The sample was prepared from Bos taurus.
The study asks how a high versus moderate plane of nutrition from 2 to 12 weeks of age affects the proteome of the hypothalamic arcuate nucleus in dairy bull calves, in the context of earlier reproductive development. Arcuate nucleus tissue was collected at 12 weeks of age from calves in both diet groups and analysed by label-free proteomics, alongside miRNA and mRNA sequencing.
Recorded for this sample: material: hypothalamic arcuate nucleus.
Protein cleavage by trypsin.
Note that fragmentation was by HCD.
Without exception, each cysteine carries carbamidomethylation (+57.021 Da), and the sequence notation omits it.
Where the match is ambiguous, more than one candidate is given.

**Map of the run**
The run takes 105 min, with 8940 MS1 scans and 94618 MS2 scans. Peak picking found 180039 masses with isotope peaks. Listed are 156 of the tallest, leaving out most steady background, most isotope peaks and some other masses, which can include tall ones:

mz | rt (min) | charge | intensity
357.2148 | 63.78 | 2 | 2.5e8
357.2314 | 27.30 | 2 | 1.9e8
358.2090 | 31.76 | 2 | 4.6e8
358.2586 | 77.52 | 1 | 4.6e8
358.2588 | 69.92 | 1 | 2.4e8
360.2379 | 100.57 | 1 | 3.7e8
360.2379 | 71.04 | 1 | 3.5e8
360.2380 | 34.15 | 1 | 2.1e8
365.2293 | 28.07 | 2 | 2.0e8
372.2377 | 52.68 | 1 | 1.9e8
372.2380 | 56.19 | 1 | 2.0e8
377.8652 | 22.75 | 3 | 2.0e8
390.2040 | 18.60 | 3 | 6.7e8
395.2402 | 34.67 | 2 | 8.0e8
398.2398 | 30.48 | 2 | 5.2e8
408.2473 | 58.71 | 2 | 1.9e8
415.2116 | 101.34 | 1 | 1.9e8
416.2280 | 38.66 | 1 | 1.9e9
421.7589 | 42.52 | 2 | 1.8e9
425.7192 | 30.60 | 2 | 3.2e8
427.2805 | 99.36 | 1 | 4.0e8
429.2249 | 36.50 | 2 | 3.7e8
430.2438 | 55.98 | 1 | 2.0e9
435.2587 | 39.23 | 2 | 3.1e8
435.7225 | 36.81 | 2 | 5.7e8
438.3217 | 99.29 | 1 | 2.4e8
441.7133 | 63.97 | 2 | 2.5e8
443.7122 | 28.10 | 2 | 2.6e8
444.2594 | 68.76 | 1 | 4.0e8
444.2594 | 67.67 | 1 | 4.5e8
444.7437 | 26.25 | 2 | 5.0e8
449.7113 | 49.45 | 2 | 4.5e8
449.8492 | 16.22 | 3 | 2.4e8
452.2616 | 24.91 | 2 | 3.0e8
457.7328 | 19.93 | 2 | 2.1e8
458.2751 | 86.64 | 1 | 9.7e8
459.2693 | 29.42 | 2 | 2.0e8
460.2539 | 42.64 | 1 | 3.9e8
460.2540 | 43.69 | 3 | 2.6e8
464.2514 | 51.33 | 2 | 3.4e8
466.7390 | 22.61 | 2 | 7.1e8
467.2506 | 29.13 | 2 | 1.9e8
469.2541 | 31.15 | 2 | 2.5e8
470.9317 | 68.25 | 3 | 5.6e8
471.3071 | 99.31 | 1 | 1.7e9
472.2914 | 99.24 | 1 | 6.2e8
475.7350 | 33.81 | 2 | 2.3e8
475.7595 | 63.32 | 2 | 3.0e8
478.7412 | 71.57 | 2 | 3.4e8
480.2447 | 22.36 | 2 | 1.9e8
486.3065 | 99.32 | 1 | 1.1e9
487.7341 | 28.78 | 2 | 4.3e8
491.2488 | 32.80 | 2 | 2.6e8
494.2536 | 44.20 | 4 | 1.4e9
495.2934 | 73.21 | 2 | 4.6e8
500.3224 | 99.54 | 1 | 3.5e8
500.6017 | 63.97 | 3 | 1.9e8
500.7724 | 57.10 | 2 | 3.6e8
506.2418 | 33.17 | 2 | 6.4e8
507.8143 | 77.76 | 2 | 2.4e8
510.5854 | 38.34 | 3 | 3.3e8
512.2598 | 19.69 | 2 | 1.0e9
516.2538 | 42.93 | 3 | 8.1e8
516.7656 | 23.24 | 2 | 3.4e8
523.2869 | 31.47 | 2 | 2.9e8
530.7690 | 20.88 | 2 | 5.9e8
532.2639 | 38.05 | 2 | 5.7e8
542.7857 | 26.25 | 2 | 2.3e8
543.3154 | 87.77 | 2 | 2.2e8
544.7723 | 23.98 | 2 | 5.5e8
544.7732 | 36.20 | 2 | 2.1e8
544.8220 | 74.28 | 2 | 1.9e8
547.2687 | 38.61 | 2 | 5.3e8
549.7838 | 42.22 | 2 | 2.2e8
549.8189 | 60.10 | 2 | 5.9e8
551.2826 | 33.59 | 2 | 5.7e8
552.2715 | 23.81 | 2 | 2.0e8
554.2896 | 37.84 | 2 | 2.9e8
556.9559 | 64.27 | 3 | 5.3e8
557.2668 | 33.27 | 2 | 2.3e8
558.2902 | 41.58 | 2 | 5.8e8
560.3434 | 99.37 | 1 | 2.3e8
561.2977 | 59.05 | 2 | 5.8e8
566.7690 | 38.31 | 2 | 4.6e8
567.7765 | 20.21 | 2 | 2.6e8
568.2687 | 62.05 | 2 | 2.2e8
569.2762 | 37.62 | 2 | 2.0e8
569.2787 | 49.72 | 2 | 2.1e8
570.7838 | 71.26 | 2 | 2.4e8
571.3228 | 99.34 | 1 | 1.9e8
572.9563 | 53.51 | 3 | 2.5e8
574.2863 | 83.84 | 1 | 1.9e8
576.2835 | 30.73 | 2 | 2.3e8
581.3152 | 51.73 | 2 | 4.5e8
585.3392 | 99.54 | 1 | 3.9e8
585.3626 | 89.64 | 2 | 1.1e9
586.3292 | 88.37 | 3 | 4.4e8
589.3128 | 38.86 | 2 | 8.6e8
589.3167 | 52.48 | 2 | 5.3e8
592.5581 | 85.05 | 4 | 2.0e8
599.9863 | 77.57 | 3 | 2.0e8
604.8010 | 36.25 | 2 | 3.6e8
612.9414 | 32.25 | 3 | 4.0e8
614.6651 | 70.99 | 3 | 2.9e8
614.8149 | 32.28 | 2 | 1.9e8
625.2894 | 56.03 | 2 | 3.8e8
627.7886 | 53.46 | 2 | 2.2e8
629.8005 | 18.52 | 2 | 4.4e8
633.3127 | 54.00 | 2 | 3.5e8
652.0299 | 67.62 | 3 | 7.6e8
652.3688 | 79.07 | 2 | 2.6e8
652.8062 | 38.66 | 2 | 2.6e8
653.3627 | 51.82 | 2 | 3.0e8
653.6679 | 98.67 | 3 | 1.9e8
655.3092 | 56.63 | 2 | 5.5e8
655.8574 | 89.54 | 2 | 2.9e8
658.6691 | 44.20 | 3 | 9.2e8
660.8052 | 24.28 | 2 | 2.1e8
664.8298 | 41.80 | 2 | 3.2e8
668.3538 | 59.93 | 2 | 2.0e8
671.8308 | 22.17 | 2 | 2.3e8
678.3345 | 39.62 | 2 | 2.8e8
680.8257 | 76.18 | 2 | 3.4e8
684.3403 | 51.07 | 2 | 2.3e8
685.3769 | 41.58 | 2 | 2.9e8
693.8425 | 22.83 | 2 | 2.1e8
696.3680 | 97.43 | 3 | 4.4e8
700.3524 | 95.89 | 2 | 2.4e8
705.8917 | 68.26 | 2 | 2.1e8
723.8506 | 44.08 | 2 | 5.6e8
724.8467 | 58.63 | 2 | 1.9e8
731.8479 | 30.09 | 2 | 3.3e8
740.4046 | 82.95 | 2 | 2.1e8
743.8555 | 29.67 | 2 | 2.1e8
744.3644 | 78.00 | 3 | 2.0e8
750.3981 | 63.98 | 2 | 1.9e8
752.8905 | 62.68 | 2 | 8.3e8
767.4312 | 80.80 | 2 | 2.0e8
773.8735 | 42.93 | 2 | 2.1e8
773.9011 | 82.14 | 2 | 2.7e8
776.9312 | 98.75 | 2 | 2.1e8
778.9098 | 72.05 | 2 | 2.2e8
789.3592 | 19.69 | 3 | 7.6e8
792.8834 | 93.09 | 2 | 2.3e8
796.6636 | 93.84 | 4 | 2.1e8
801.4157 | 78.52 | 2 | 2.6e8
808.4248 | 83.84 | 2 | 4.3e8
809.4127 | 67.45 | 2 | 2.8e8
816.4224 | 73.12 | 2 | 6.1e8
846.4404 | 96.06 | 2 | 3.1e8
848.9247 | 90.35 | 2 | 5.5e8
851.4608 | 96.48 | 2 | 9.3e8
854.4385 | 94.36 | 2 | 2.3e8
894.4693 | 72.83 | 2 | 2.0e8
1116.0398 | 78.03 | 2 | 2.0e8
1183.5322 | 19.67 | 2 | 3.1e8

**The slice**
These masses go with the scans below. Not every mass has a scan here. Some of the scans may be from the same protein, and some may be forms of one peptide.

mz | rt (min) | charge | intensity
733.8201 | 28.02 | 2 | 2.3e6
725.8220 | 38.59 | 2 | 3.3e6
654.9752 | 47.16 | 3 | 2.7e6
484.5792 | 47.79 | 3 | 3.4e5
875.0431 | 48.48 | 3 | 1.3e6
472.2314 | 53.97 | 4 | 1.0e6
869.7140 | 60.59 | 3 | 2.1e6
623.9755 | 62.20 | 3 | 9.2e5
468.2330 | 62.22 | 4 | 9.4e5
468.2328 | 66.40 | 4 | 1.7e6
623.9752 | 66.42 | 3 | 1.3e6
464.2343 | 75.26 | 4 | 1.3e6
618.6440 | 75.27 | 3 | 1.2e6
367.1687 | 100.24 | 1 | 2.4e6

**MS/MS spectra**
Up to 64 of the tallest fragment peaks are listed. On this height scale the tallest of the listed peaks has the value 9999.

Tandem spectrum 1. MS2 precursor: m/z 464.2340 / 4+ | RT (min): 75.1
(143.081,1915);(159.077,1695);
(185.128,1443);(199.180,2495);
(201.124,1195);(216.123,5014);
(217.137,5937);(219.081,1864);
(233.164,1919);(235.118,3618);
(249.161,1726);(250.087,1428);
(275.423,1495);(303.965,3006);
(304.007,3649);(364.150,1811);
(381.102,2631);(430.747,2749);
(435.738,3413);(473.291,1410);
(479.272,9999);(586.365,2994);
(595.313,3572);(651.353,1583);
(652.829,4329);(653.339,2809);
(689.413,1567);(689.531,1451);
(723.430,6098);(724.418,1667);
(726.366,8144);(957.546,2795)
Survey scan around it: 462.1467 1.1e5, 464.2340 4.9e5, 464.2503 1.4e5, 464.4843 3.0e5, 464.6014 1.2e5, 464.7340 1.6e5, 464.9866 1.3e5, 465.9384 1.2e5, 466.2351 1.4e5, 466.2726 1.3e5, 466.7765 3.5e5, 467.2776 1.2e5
Ions assigned: 473.291 (y4), 586.365 (y5), 723.430 (y6), 430.747 (y7^2), 957.546 (y8), 479.272 (y8^2), 595.313 (y10^2), 652.829 (y11^2), 726.366 (y12^2), 159.077 (b2), 185.128 (internal LA), 219.081 (internal SM), 235.118 (internal PH), 364.150 (internal FDT)
Leading candidate: ASMLFDTMPHHLALNR - near certain
From: Microtubule associated protein 1B (MAP1B, A0A3Q1MTY6)

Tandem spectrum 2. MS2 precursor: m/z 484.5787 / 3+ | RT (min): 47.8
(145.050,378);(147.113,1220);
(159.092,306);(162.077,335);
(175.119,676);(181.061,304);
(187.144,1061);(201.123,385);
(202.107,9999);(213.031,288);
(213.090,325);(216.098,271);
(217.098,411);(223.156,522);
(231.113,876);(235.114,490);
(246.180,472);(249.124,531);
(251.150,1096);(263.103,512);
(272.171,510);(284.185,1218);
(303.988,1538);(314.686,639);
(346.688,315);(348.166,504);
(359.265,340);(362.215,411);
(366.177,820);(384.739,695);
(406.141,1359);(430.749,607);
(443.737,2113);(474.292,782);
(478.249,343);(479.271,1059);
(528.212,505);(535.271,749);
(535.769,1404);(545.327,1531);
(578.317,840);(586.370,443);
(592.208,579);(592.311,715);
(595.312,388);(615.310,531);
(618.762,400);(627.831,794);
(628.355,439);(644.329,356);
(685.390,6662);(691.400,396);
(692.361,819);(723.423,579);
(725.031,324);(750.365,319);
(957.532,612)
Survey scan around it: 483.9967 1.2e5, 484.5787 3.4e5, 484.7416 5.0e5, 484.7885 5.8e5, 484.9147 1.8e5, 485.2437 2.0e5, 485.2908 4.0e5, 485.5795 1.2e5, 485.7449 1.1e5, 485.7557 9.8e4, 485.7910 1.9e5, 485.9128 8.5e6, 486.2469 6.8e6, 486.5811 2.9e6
Compared with scan 1, the neutral mass is about 402.19 Da lighter. The peaks in common include scan 1's y5, y6, y7^2, y8, y8^2 and y10^2.
Ions assigned: 175.119 (y1), 586.370 (y5), 723.423 (y6), 362.215 (y6^2), 430.749 (y7^2), 957.532 (y8), 479.271 (y8^2), 595.312 (y10^2), 263.103 (b2)
Leading candidate: FDTMPHHLALNR - very likely
From: Microtubule associated protein 1B (MAP1B, A0A3Q1MTY6)

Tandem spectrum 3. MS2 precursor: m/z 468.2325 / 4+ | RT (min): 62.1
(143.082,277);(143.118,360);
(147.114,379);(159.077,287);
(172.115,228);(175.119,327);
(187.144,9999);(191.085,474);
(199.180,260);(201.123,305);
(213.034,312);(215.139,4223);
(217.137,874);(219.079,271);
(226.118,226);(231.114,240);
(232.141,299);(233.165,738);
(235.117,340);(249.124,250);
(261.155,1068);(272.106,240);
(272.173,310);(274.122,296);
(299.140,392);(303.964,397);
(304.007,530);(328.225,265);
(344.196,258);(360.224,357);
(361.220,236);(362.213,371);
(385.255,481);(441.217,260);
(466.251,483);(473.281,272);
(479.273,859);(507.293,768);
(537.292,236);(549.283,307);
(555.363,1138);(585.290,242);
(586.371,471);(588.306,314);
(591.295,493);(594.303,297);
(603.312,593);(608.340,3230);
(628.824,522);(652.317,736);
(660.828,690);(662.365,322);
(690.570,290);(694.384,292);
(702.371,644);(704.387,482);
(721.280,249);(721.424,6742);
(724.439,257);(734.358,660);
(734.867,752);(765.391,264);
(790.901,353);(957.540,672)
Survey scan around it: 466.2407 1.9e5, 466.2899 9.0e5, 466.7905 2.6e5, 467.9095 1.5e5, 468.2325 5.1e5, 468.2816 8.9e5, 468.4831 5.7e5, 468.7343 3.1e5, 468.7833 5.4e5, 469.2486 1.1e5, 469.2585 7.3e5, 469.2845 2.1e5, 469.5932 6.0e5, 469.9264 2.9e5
Compared with scan 1, this peptide measures about 15.99 Da heavier. Shared peaks include scan 1's b2, y4, y5, y8 and y8^2. Moved by the same mass, divided by the ion's charge: scan 1's y10^2 to 603.312, y11^2 to 660.828, y12^2 to 734.358.
Ions assigned: 175.119 (y1), 473.281 (y4), 586.371 (y5), 362.213 (y6^2), 957.540 (y8), 479.273 (y8^2), 603.312 (y10^2), 660.828 (y11^2), 734.358 (y12^2), 790.901 (y13^2), 159.077 (b2), 594.303 (y10-H2O^2), 652.317 (y11-NH3^2), 272.106 (b3-H2O)
Leading candidate: ASMLFDTM[Oxidation]PHHLALNR - very likely
From: Microtubule associated protein 1B (MAP1B, A0A3Q1MTY6)
Probable second peptide in the scan: TLITFVNK/2 at m/z 468.28, with 147.114 (y1), 215.139 (b2), 261.155 (y2), 328.225 (b3), 360.224 (y3), 507.293 (y4), 608.340 (y5), 721.424 (y6)

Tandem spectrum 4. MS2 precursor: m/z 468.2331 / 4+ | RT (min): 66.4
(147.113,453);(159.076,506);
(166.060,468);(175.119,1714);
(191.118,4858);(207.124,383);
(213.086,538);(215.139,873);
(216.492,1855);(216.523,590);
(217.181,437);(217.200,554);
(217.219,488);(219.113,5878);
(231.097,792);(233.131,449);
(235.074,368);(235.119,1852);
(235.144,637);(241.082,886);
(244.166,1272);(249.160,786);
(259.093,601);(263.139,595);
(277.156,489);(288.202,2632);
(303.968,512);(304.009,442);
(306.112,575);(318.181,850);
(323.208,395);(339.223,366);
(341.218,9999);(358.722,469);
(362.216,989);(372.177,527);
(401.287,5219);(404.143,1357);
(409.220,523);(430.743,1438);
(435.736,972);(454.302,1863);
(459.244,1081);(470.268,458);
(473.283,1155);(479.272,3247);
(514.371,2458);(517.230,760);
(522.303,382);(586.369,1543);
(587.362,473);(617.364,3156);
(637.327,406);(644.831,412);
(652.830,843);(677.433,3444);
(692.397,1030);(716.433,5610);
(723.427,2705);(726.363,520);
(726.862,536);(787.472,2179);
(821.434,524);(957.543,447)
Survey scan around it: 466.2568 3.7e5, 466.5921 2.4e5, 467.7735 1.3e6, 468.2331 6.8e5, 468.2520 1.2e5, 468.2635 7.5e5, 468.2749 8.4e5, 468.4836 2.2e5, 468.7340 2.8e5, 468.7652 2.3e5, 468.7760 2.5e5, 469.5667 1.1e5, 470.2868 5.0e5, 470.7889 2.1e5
Same precursor as scan 3, but 4 min later. A modification may sit on another residue here, which would move the fragments between the two sites. Recurring here: scan 3's b2, y1, y4, y5, y6^2, y8 and y8^2.
Ions assigned: 175.119 (y1), 473.283 (y4), 586.369 (y5), 723.427 (y6), 362.216 (y6^2), 430.743 (y7^2), 957.543 (y8), 479.272 (y8^2), 652.830 (y11^2), 726.363 (y12^2), 159.076 (b2), 306.112 (b3), 726.862 (y12^2+i)
Leading candidate: ASM[Oxidation]LFDTMPHHLALNR - near certain
From: Microtubule associated protein 1B (MAP1B, A0A3Q1MTY6)
Probable second peptide in the scan: FAVYLPPK/2 at m/z 467.77, with 147.113 (y1), 219.113 (b2), 244.166 (y2), 318.181 (b3), 341.218 (y3), 454.302 (y4), 617.364 (y5), 716.433 (y6), 787.472 (y7)

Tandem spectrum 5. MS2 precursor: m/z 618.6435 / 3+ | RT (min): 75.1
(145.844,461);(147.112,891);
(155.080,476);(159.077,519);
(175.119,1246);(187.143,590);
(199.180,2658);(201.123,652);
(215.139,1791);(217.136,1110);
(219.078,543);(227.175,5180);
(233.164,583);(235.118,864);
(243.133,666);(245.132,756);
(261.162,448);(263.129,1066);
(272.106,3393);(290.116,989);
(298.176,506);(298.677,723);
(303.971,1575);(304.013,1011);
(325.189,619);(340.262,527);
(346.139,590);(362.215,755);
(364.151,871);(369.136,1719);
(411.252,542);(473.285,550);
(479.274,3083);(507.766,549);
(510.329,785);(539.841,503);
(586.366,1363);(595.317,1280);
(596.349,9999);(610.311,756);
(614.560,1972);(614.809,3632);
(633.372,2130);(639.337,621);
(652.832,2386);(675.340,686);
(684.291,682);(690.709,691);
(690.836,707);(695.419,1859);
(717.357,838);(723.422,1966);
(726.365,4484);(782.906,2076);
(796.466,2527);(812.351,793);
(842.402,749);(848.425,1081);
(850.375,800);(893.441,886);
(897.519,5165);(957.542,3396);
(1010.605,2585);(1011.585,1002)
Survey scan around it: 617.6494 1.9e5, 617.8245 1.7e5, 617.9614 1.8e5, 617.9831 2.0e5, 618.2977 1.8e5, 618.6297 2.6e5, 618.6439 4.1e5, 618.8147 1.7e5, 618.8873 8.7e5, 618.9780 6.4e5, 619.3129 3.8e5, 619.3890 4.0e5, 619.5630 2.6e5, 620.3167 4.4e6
Same neutral mass as scan 1, at another charge and at about the same time. Recurring here: scan 1's y4, y5, y6, y8, y8^2, y10^2, y11^2 and y12^2.
Ions assigned: 175.119 (y1), 473.285 (y4), 586.366 (y5), 723.422 (y6), 362.215 (y6^2), 957.542 (y8), 479.274 (y8^2), 595.317 (y10^2), 652.832 (y11^2), 726.365 (y12^2), 782.906 (y13^2), 848.425 (y14^2), 159.077 (b2), 290.116 (b3), 717.357 (y12-H2O^2), 272.106 (b3-H2O), 346.139 (internal FDT-H2O), 364.151 (internal FDT)
Leading candidate: ASMLFDTMPHHLALNR - near certain
From: Microtubule associated protein 1B (MAP1B, A0A3Q1MTY6)

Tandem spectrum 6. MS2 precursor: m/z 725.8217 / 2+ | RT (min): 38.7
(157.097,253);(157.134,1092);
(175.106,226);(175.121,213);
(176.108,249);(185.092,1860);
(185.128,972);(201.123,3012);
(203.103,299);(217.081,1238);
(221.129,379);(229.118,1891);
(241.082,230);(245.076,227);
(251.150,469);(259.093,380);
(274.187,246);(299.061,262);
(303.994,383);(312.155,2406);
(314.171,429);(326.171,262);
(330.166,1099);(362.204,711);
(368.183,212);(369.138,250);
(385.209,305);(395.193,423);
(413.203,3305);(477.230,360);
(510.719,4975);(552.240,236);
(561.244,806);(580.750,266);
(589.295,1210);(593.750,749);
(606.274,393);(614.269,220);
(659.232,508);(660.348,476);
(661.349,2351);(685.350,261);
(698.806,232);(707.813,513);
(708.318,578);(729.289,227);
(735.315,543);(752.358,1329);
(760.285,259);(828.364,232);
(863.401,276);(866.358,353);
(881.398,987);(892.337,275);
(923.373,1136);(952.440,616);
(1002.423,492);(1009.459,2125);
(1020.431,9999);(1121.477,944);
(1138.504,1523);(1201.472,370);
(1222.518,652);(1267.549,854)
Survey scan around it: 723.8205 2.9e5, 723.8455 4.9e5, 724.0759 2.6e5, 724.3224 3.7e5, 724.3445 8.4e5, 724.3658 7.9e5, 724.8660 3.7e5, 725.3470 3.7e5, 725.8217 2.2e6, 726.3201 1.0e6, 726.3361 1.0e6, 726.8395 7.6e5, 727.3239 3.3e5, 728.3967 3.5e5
Ions assigned: 362.204 (y4), 477.230 (y5), 606.274 (y6), 735.315 (y7), 866.358 (y8), 923.373 (y9), 1020.431 (y10), 510.719 (y10^2), 1121.477 (y11), 561.244 (y11^2), 1222.518 (y12), 229.118 (b2), 330.166 (b3), 1002.423 (y10-H2O), 552.240 (y11-H2O^2), 312.155 (b3-H2O), 413.203 (b4-H2O), 201.123 (a2), 175.106 (internal TT-CO), 185.092 (internal TT-H2O), 203.103 (internal TT), 217.081 (internal DT), 241.082 (internal EE-H2O), 245.076 (internal ED), 259.093 (internal EE), 659.232 (internal PGMEED)
Leading candidate: DLTTPGMEEDTGGK - near certain
From: Microtubule associated protein 1B (MAP1B, A0A3Q1MTY6)
Probable second peptide in the scan: ALEEGAEYGEEVR/2 at m/z 726.34, with 175.121 (y1), 185.128 (b2), 274.187 (y2), 314.171 (b3), 589.295 (y5), 752.358 (y6), 881.398 (y7), 952.440 (y8), 1009.459 (y9), 1138.504 (y10), 1267.549 (y11)

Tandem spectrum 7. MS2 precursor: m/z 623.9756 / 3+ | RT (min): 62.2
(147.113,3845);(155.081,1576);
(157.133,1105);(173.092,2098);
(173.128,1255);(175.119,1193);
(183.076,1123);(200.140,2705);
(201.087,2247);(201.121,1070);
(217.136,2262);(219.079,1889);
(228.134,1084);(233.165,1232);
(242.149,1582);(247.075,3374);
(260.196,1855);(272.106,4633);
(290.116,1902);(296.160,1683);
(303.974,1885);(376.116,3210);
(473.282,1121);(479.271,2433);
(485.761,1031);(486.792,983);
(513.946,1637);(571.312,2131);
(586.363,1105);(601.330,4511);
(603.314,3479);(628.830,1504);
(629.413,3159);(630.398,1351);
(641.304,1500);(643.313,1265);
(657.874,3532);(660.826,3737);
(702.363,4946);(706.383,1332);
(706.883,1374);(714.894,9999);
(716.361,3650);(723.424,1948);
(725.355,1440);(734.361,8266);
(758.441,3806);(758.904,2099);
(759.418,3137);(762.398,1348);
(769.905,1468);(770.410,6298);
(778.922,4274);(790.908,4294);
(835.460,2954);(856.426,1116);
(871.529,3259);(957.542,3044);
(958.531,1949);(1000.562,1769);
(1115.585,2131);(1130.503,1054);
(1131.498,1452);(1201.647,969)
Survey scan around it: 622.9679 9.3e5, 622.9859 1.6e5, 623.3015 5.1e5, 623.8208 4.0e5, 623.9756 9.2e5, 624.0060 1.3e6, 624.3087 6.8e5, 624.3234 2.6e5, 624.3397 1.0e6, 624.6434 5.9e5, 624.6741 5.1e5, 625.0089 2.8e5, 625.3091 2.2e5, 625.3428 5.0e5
The same neutral mass as scan 4, in a different charge state, but 4 min earlier. A modification may sit on another residue here, which would move the fragments between the two sites. The peaks in common include scan 4's y1, y4, y5, y6, y8 and y8^2.
Ions assigned: 175.119 (y1), 473.282 (y4), 586.363 (y5), 723.424 (y6), 957.542 (y8), 479.271 (y8^2), 603.314 (y10^2), 660.826 (y11^2), 734.361 (y12^2), 790.908 (y13^2), 856.426 (y14^2), 290.116 (b3), 571.312 (y10-CH4SO^2), 628.830 (y11-CH4SO^2), 702.363 (y12-CH4SO^2), 725.355 (y12-H2O^2), 758.904 (y13-CH4SO^2), 272.106 (b3-H2O)
Leading candidate: ASMLFDTM[Oxidation]PHHLALNR - near certain
From: Microtubule associated protein 1B (MAP1B, A0A3Q1MTY6)
Probable second peptide in the scan: MDELEGQLLAK/2 at m/z 623.82, with 147.113 (y1), 247.075 (b2), 376.116 (b3), 758.441 (y7), 871.529 (y8), 1000.562 (y9), 1115.585 (y10)

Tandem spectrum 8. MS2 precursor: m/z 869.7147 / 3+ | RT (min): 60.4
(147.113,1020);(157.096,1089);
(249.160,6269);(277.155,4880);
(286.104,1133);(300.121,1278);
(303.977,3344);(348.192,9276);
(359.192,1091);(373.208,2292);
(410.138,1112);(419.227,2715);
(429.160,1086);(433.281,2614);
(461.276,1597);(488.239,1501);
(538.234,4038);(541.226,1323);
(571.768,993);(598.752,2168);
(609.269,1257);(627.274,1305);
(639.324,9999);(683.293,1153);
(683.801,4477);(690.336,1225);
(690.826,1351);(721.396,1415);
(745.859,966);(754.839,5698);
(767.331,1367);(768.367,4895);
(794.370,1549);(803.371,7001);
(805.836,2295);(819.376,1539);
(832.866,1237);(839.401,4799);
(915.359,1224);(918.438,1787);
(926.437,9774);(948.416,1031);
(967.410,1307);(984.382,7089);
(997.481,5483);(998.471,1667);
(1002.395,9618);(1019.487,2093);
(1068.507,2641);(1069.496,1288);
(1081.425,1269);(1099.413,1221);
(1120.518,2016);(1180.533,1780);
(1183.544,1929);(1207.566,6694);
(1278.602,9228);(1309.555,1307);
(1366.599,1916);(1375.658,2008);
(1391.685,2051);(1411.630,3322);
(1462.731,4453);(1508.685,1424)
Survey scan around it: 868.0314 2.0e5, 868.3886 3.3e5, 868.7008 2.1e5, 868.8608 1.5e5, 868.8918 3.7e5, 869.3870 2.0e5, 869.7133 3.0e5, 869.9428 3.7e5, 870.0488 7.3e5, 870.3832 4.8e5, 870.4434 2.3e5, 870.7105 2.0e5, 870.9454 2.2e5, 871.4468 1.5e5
Ions assigned: 639.324 (y5), 768.367 (y6), 839.401 (y7), 926.437 (y8), 997.481 (y9), 1068.507 (y10), 1183.544 (y11), 1411.630 (y13), 1508.685 (y14), 754.839 (y14^2), 803.371 (y15^2), 915.359 (b9), 1002.395 (b10), 598.752 (b12^2), 805.836 (b16^2), 794.370 (y15-H2O^2), 286.104 (b3-H2O), 984.382 (b10-H2O), 1081.425 (b11-H2O), 541.226 (b11-H2O^2), 538.234 (internal PPPMD), 609.269 (internal PPPMDA)
Leading candidate: DSTAACHTASPPPMDAASAEPYGFR - very likely
From: Microtubule associated protein 1B (MAP1B, A0A3Q1MTY6)
Probable second peptide in the scan: YIAIASTTVETTDPEK/2 at m/z 869.94, with 147.113 (y1), 277.155 (b2), 348.192 (b3), 373.208 (y3), 461.276 (b4), 488.239 (y4), 819.376 (y7), 918.438 (y8), 1019.487 (y9), 1207.566 (y11), 1278.602 (y12), 1391.685 (y13), 1462.731 (y14)

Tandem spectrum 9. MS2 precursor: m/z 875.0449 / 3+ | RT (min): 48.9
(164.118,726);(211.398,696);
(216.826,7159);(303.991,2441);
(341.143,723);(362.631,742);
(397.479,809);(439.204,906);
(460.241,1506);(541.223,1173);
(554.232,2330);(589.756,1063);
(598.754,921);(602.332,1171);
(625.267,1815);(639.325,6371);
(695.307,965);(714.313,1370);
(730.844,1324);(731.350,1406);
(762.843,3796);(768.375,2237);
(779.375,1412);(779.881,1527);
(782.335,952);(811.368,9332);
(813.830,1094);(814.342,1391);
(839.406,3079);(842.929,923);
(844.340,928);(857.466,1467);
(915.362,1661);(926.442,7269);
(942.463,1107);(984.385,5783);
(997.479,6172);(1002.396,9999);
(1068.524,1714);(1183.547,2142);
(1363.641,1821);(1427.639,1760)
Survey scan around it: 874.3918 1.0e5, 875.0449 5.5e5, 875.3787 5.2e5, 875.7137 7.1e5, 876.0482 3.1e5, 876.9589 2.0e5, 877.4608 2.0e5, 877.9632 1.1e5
Against scan 8, this peptide measures about 15.99 Da heavier. Shared peaks include that scan's b12^2, y5, y6, y7, y8, y9, y10 and y11. Moved by the same mass, divided by the ion's charge: that scan's b16^2 to 813.830, y13 to 1427.639, y14^2 to 762.843, y15^2 to 811.368.
Ions assigned: 639.325 (y5), 768.375 (y6), 839.406 (y7), 926.442 (y8), 997.479 (y9), 1068.524 (y10), 1183.547 (y11), 1427.639 (y13), 714.313 (y13^2), 762.843 (y14^2), 811.368 (y15^2), 844.340 (b8), 915.362 (b9), 1002.396 (b10), 598.754 (b12^2), 813.830 (b16^2), 730.844 (y14-CH4SO^2), 779.375 (y15-CH4SO^2), 984.385 (b10-H2O), 541.223 (b11-H2O^2), 589.756 (b12-H2O^2), 439.204 (internal PPPM[Oxidation]), 554.232 (internal PPPM[Oxidation]D), 625.267 (internal PPPM[Oxidation]DA), 731.350 (y14-CH4SO^2+i), 779.881 (y15-CH4SO^2+i)
Leading candidate: DSTAACHTASPPPM[Oxidation]DAASAEPYGFR - near certain
From: Microtubule associated protein 1B (MAP1B, A0A3Q1MTY6)

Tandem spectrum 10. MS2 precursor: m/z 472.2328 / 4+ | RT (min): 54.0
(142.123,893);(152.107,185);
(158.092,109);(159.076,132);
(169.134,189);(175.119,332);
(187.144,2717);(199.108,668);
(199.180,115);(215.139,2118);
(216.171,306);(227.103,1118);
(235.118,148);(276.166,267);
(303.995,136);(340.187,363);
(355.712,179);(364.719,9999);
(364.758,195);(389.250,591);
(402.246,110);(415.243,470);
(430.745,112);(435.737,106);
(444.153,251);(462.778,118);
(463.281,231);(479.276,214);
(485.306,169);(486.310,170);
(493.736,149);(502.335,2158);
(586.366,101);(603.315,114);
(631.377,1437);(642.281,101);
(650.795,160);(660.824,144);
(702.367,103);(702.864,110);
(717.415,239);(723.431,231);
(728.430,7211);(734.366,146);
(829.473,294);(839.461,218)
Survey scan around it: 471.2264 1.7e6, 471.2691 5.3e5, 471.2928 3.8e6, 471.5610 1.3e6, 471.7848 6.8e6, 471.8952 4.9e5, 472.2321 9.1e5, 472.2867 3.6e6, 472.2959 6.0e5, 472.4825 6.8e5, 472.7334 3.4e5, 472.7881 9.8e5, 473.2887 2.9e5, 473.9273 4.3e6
Compared with scan 7, the neutral mass is about 16.00 Da heavier. Shared peaks include that scan's y1, y5, y6, y8^2, y10^2, y11^2 and y12^2.
Ions assigned: 175.119 (y1), 402.246 (y3), 586.366 (y5), 723.431 (y6), 430.745 (y7^2), 479.276 (y8^2), 603.315 (y10^2), 660.824 (y11^2), 734.366 (y12^2), 159.076 (b2), 158.092 (y1-NH3), 702.367 (y12-CH4SO^2), 702.864 (y12-CH4SO^2+i)
Leading candidate: ASM[Oxidation]LFDTM[Oxidation]PHHLALNR - very likely
From: Microtubule associated protein 1B (MAP1B, A0A3Q1MTY6)
Probable second peptide in the scan: ITPELLTR/2 at m/z 471.78, with 215.139 (b2), 276.166 (y2), 389.250 (y3), 502.335 (y4), 631.377 (y5), 728.430 (y6), 829.473 (y7)

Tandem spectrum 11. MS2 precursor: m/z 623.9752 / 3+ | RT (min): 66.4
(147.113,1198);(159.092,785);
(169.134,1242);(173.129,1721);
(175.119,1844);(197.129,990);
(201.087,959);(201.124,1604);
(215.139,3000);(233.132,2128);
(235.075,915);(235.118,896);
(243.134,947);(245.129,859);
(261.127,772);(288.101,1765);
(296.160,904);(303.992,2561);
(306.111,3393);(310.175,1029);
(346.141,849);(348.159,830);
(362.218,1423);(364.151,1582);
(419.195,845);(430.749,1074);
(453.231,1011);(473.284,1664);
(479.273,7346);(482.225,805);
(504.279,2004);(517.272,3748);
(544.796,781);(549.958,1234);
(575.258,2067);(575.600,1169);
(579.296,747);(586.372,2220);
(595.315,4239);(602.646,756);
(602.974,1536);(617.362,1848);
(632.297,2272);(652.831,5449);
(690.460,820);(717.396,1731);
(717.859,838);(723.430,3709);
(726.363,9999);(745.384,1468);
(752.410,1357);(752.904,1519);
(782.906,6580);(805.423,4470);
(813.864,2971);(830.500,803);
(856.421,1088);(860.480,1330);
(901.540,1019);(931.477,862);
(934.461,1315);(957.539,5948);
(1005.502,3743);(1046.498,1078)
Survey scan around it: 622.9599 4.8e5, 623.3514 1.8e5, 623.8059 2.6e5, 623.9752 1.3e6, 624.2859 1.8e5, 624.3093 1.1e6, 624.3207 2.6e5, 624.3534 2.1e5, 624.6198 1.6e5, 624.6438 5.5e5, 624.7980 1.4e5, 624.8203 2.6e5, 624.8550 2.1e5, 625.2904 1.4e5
The same neutral mass as scan 4, at another charge and at about the same time. Shared peaks include scan 4's y5, y6, y6^2, y7^2, y8, y8^2, y11^2 and y12^2.
Ions assigned: 175.119 (y1), 473.284 (y4), 586.372 (y5), 723.430 (y6), 362.218 (y6^2), 860.480 (y7), 430.749 (y7^2), 957.539 (y8), 479.273 (y8^2), 544.796 (y9^2), 595.315 (y10^2), 652.831 (y11^2), 726.363 (y12^2), 782.906 (y13^2), 856.421 (y14^2), 306.111 (b3), 419.195 (b4), 717.859 (y12-NH3^2), 288.101 (b3-H2O), 602.646 (parent-CH4SO^3), 233.132 (internal M[Oxidation]L-CO), 235.075 (internal SM[Oxidation]), 235.118 (internal PH), 261.127 (internal M[Oxidation]L), 346.141 (internal FDT-H2O), 348.159 (internal SM[Oxidation]L), 364.151 (internal FDT)
Leading candidate: ASM[Oxidation]LFDTMPHHLALNR - near certain
From: Microtubule associated protein 1B (MAP1B, A0A3Q1MTY6)

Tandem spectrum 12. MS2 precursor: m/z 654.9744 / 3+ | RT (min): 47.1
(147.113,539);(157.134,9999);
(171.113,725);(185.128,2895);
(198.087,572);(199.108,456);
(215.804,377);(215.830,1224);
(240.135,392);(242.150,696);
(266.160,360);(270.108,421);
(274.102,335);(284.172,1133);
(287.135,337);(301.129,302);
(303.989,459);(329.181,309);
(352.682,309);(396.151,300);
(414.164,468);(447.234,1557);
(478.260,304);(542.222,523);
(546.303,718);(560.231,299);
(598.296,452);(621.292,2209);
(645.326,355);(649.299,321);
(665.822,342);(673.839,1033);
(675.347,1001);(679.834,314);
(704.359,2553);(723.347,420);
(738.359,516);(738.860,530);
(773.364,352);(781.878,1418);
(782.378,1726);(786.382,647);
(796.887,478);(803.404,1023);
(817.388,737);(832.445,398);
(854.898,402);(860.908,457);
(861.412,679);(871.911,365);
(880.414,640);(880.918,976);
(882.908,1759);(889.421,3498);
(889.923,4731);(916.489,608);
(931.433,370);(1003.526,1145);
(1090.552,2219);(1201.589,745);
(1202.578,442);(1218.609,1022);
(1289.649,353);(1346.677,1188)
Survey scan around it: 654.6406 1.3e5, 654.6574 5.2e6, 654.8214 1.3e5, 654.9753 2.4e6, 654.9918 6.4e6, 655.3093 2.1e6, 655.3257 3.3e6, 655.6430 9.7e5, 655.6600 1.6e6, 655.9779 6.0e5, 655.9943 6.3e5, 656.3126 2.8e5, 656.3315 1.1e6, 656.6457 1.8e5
Ions assigned: 478.260 (y4), 704.359 (y6), 352.682 (y6^2), 832.445 (y7), 598.296 (y10^2), 679.834 (y11^2), 723.347 (y12^2), 796.887 (y13^2), 882.908 (y15^2), 931.433 (y16^2), 621.292 (y16^3), 199.108 (b2), 171.113 (a2), 649.299 (parent-NH3^3)
Leading candidate: TPGDFSYAYEKPETTTR - very likely
From: Microtubule associated protein 1B (MAP1B, A0A3Q1MTY6)
Probable second peptide in the scan: AIGSASEGAQSSLQEVYHK/3 at m/z 654.66, with 147.113 (y1), 185.128 (b2), 242.150 (b3), 284.172 (y2), 329.181 (b4), 447.234 (y3), 546.303 (y4), 675.347 (y5), 803.404 (y6), 916.489 (y7), 1003.526 (y8), 1090.552 (y9), 1218.609 (y10), 1289.649 (y11), 1346.677 (y12)

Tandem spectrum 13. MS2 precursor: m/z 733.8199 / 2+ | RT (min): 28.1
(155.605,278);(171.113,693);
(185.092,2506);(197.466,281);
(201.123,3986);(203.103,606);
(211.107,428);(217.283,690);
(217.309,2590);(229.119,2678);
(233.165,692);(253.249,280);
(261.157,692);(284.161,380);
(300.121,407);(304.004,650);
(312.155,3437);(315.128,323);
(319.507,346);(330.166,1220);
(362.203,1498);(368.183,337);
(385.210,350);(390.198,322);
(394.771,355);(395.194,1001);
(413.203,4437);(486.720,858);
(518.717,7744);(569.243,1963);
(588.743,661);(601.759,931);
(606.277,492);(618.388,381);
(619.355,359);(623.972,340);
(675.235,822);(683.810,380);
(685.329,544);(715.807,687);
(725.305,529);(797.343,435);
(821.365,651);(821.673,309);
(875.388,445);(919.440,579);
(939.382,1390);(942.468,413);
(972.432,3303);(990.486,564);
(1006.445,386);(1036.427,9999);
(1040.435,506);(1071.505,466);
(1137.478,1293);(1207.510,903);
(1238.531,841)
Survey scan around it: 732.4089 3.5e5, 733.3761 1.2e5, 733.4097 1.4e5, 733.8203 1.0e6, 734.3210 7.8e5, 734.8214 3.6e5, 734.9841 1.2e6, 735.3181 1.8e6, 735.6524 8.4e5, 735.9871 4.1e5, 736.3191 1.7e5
Against scan 6, the neutral mass is about 16.00 Da heavier. Recurring here: that scan's b2, b3, y4 and y6. Moved by the same mass, divided by the ion's charge: scan 6's y9 to 939.382, y10 to 1036.427, y10^2 to 518.717, y11 to 1137.478, y11^2 to 569.243.
Ions assigned: 261.157 (y3), 362.203 (y4), 606.277 (y6), 939.382 (y9), 1036.427 (y10), 518.717 (y10^2), 1137.478 (y11), 569.243 (y11^2), 1238.531 (y12), 229.119 (b2), 330.166 (b3), 972.432 (y10-CH4SO), 486.720 (y10-CH4SO^2), 211.107 (b2-H2O), 312.155 (b3-H2O), 413.203 (b4-H2O), 201.123 (a2), 725.305 (parent-NH3^2), 185.092 (internal TT-H2O), 203.103 (internal TT), 675.235 (internal PGM[Oxidation]EED)
Leading candidate: DLTTPGM[Oxidation]EEDTGGK - near certain
From: Microtubule associated protein 1B (MAP1B, A0A3Q1MTY6)

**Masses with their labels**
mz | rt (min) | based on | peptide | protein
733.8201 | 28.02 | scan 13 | DLTTPGM[Oxidation]EEDTGGK | MAP1B
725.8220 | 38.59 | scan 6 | DLTTPGMEEDTGGK | MAP1B
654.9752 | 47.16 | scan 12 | TPGDFSYAYEKPETTTR | MAP1B
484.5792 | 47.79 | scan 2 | FDTMPHHLALNR | MAP1B
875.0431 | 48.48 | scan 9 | DSTAACHTASPPPM[Oxidation]DAASAEPYGFR | MAP1B
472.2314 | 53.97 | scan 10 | ASM[Oxidation]LFDTM[Oxidation]PHHLALNR | MAP1B
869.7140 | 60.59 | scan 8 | DSTAACHTASPPPMDAASAEPYGFR | MAP1B
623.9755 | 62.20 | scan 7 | ASMLFDTM[Oxidation]PHHLALNR | MAP1B
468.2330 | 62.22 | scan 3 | ASMLFDTM[Oxidation]PHHLALNR | MAP1B
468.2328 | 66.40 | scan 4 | ASM[Oxidation]LFDTMPHHLALNR | MAP1B
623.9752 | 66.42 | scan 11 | ASM[Oxidation]LFDTMPHHLALNR | MAP1B
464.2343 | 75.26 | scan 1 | ASMLFDTMPHHLALNR | MAP1B
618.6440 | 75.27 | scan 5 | ASMLFDTMPHHLALNR | MAP1B
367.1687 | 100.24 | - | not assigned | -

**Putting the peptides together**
- Scans 1, 2, 3, 4, 5, 6, 7, 8, 9, 10, 11, 12 and 13: 5 peptides of Microtubule associated protein 1B (MAP1B, A0A3Q1MTY6). These scans cover residues 1804-1875 of its 2463 residues.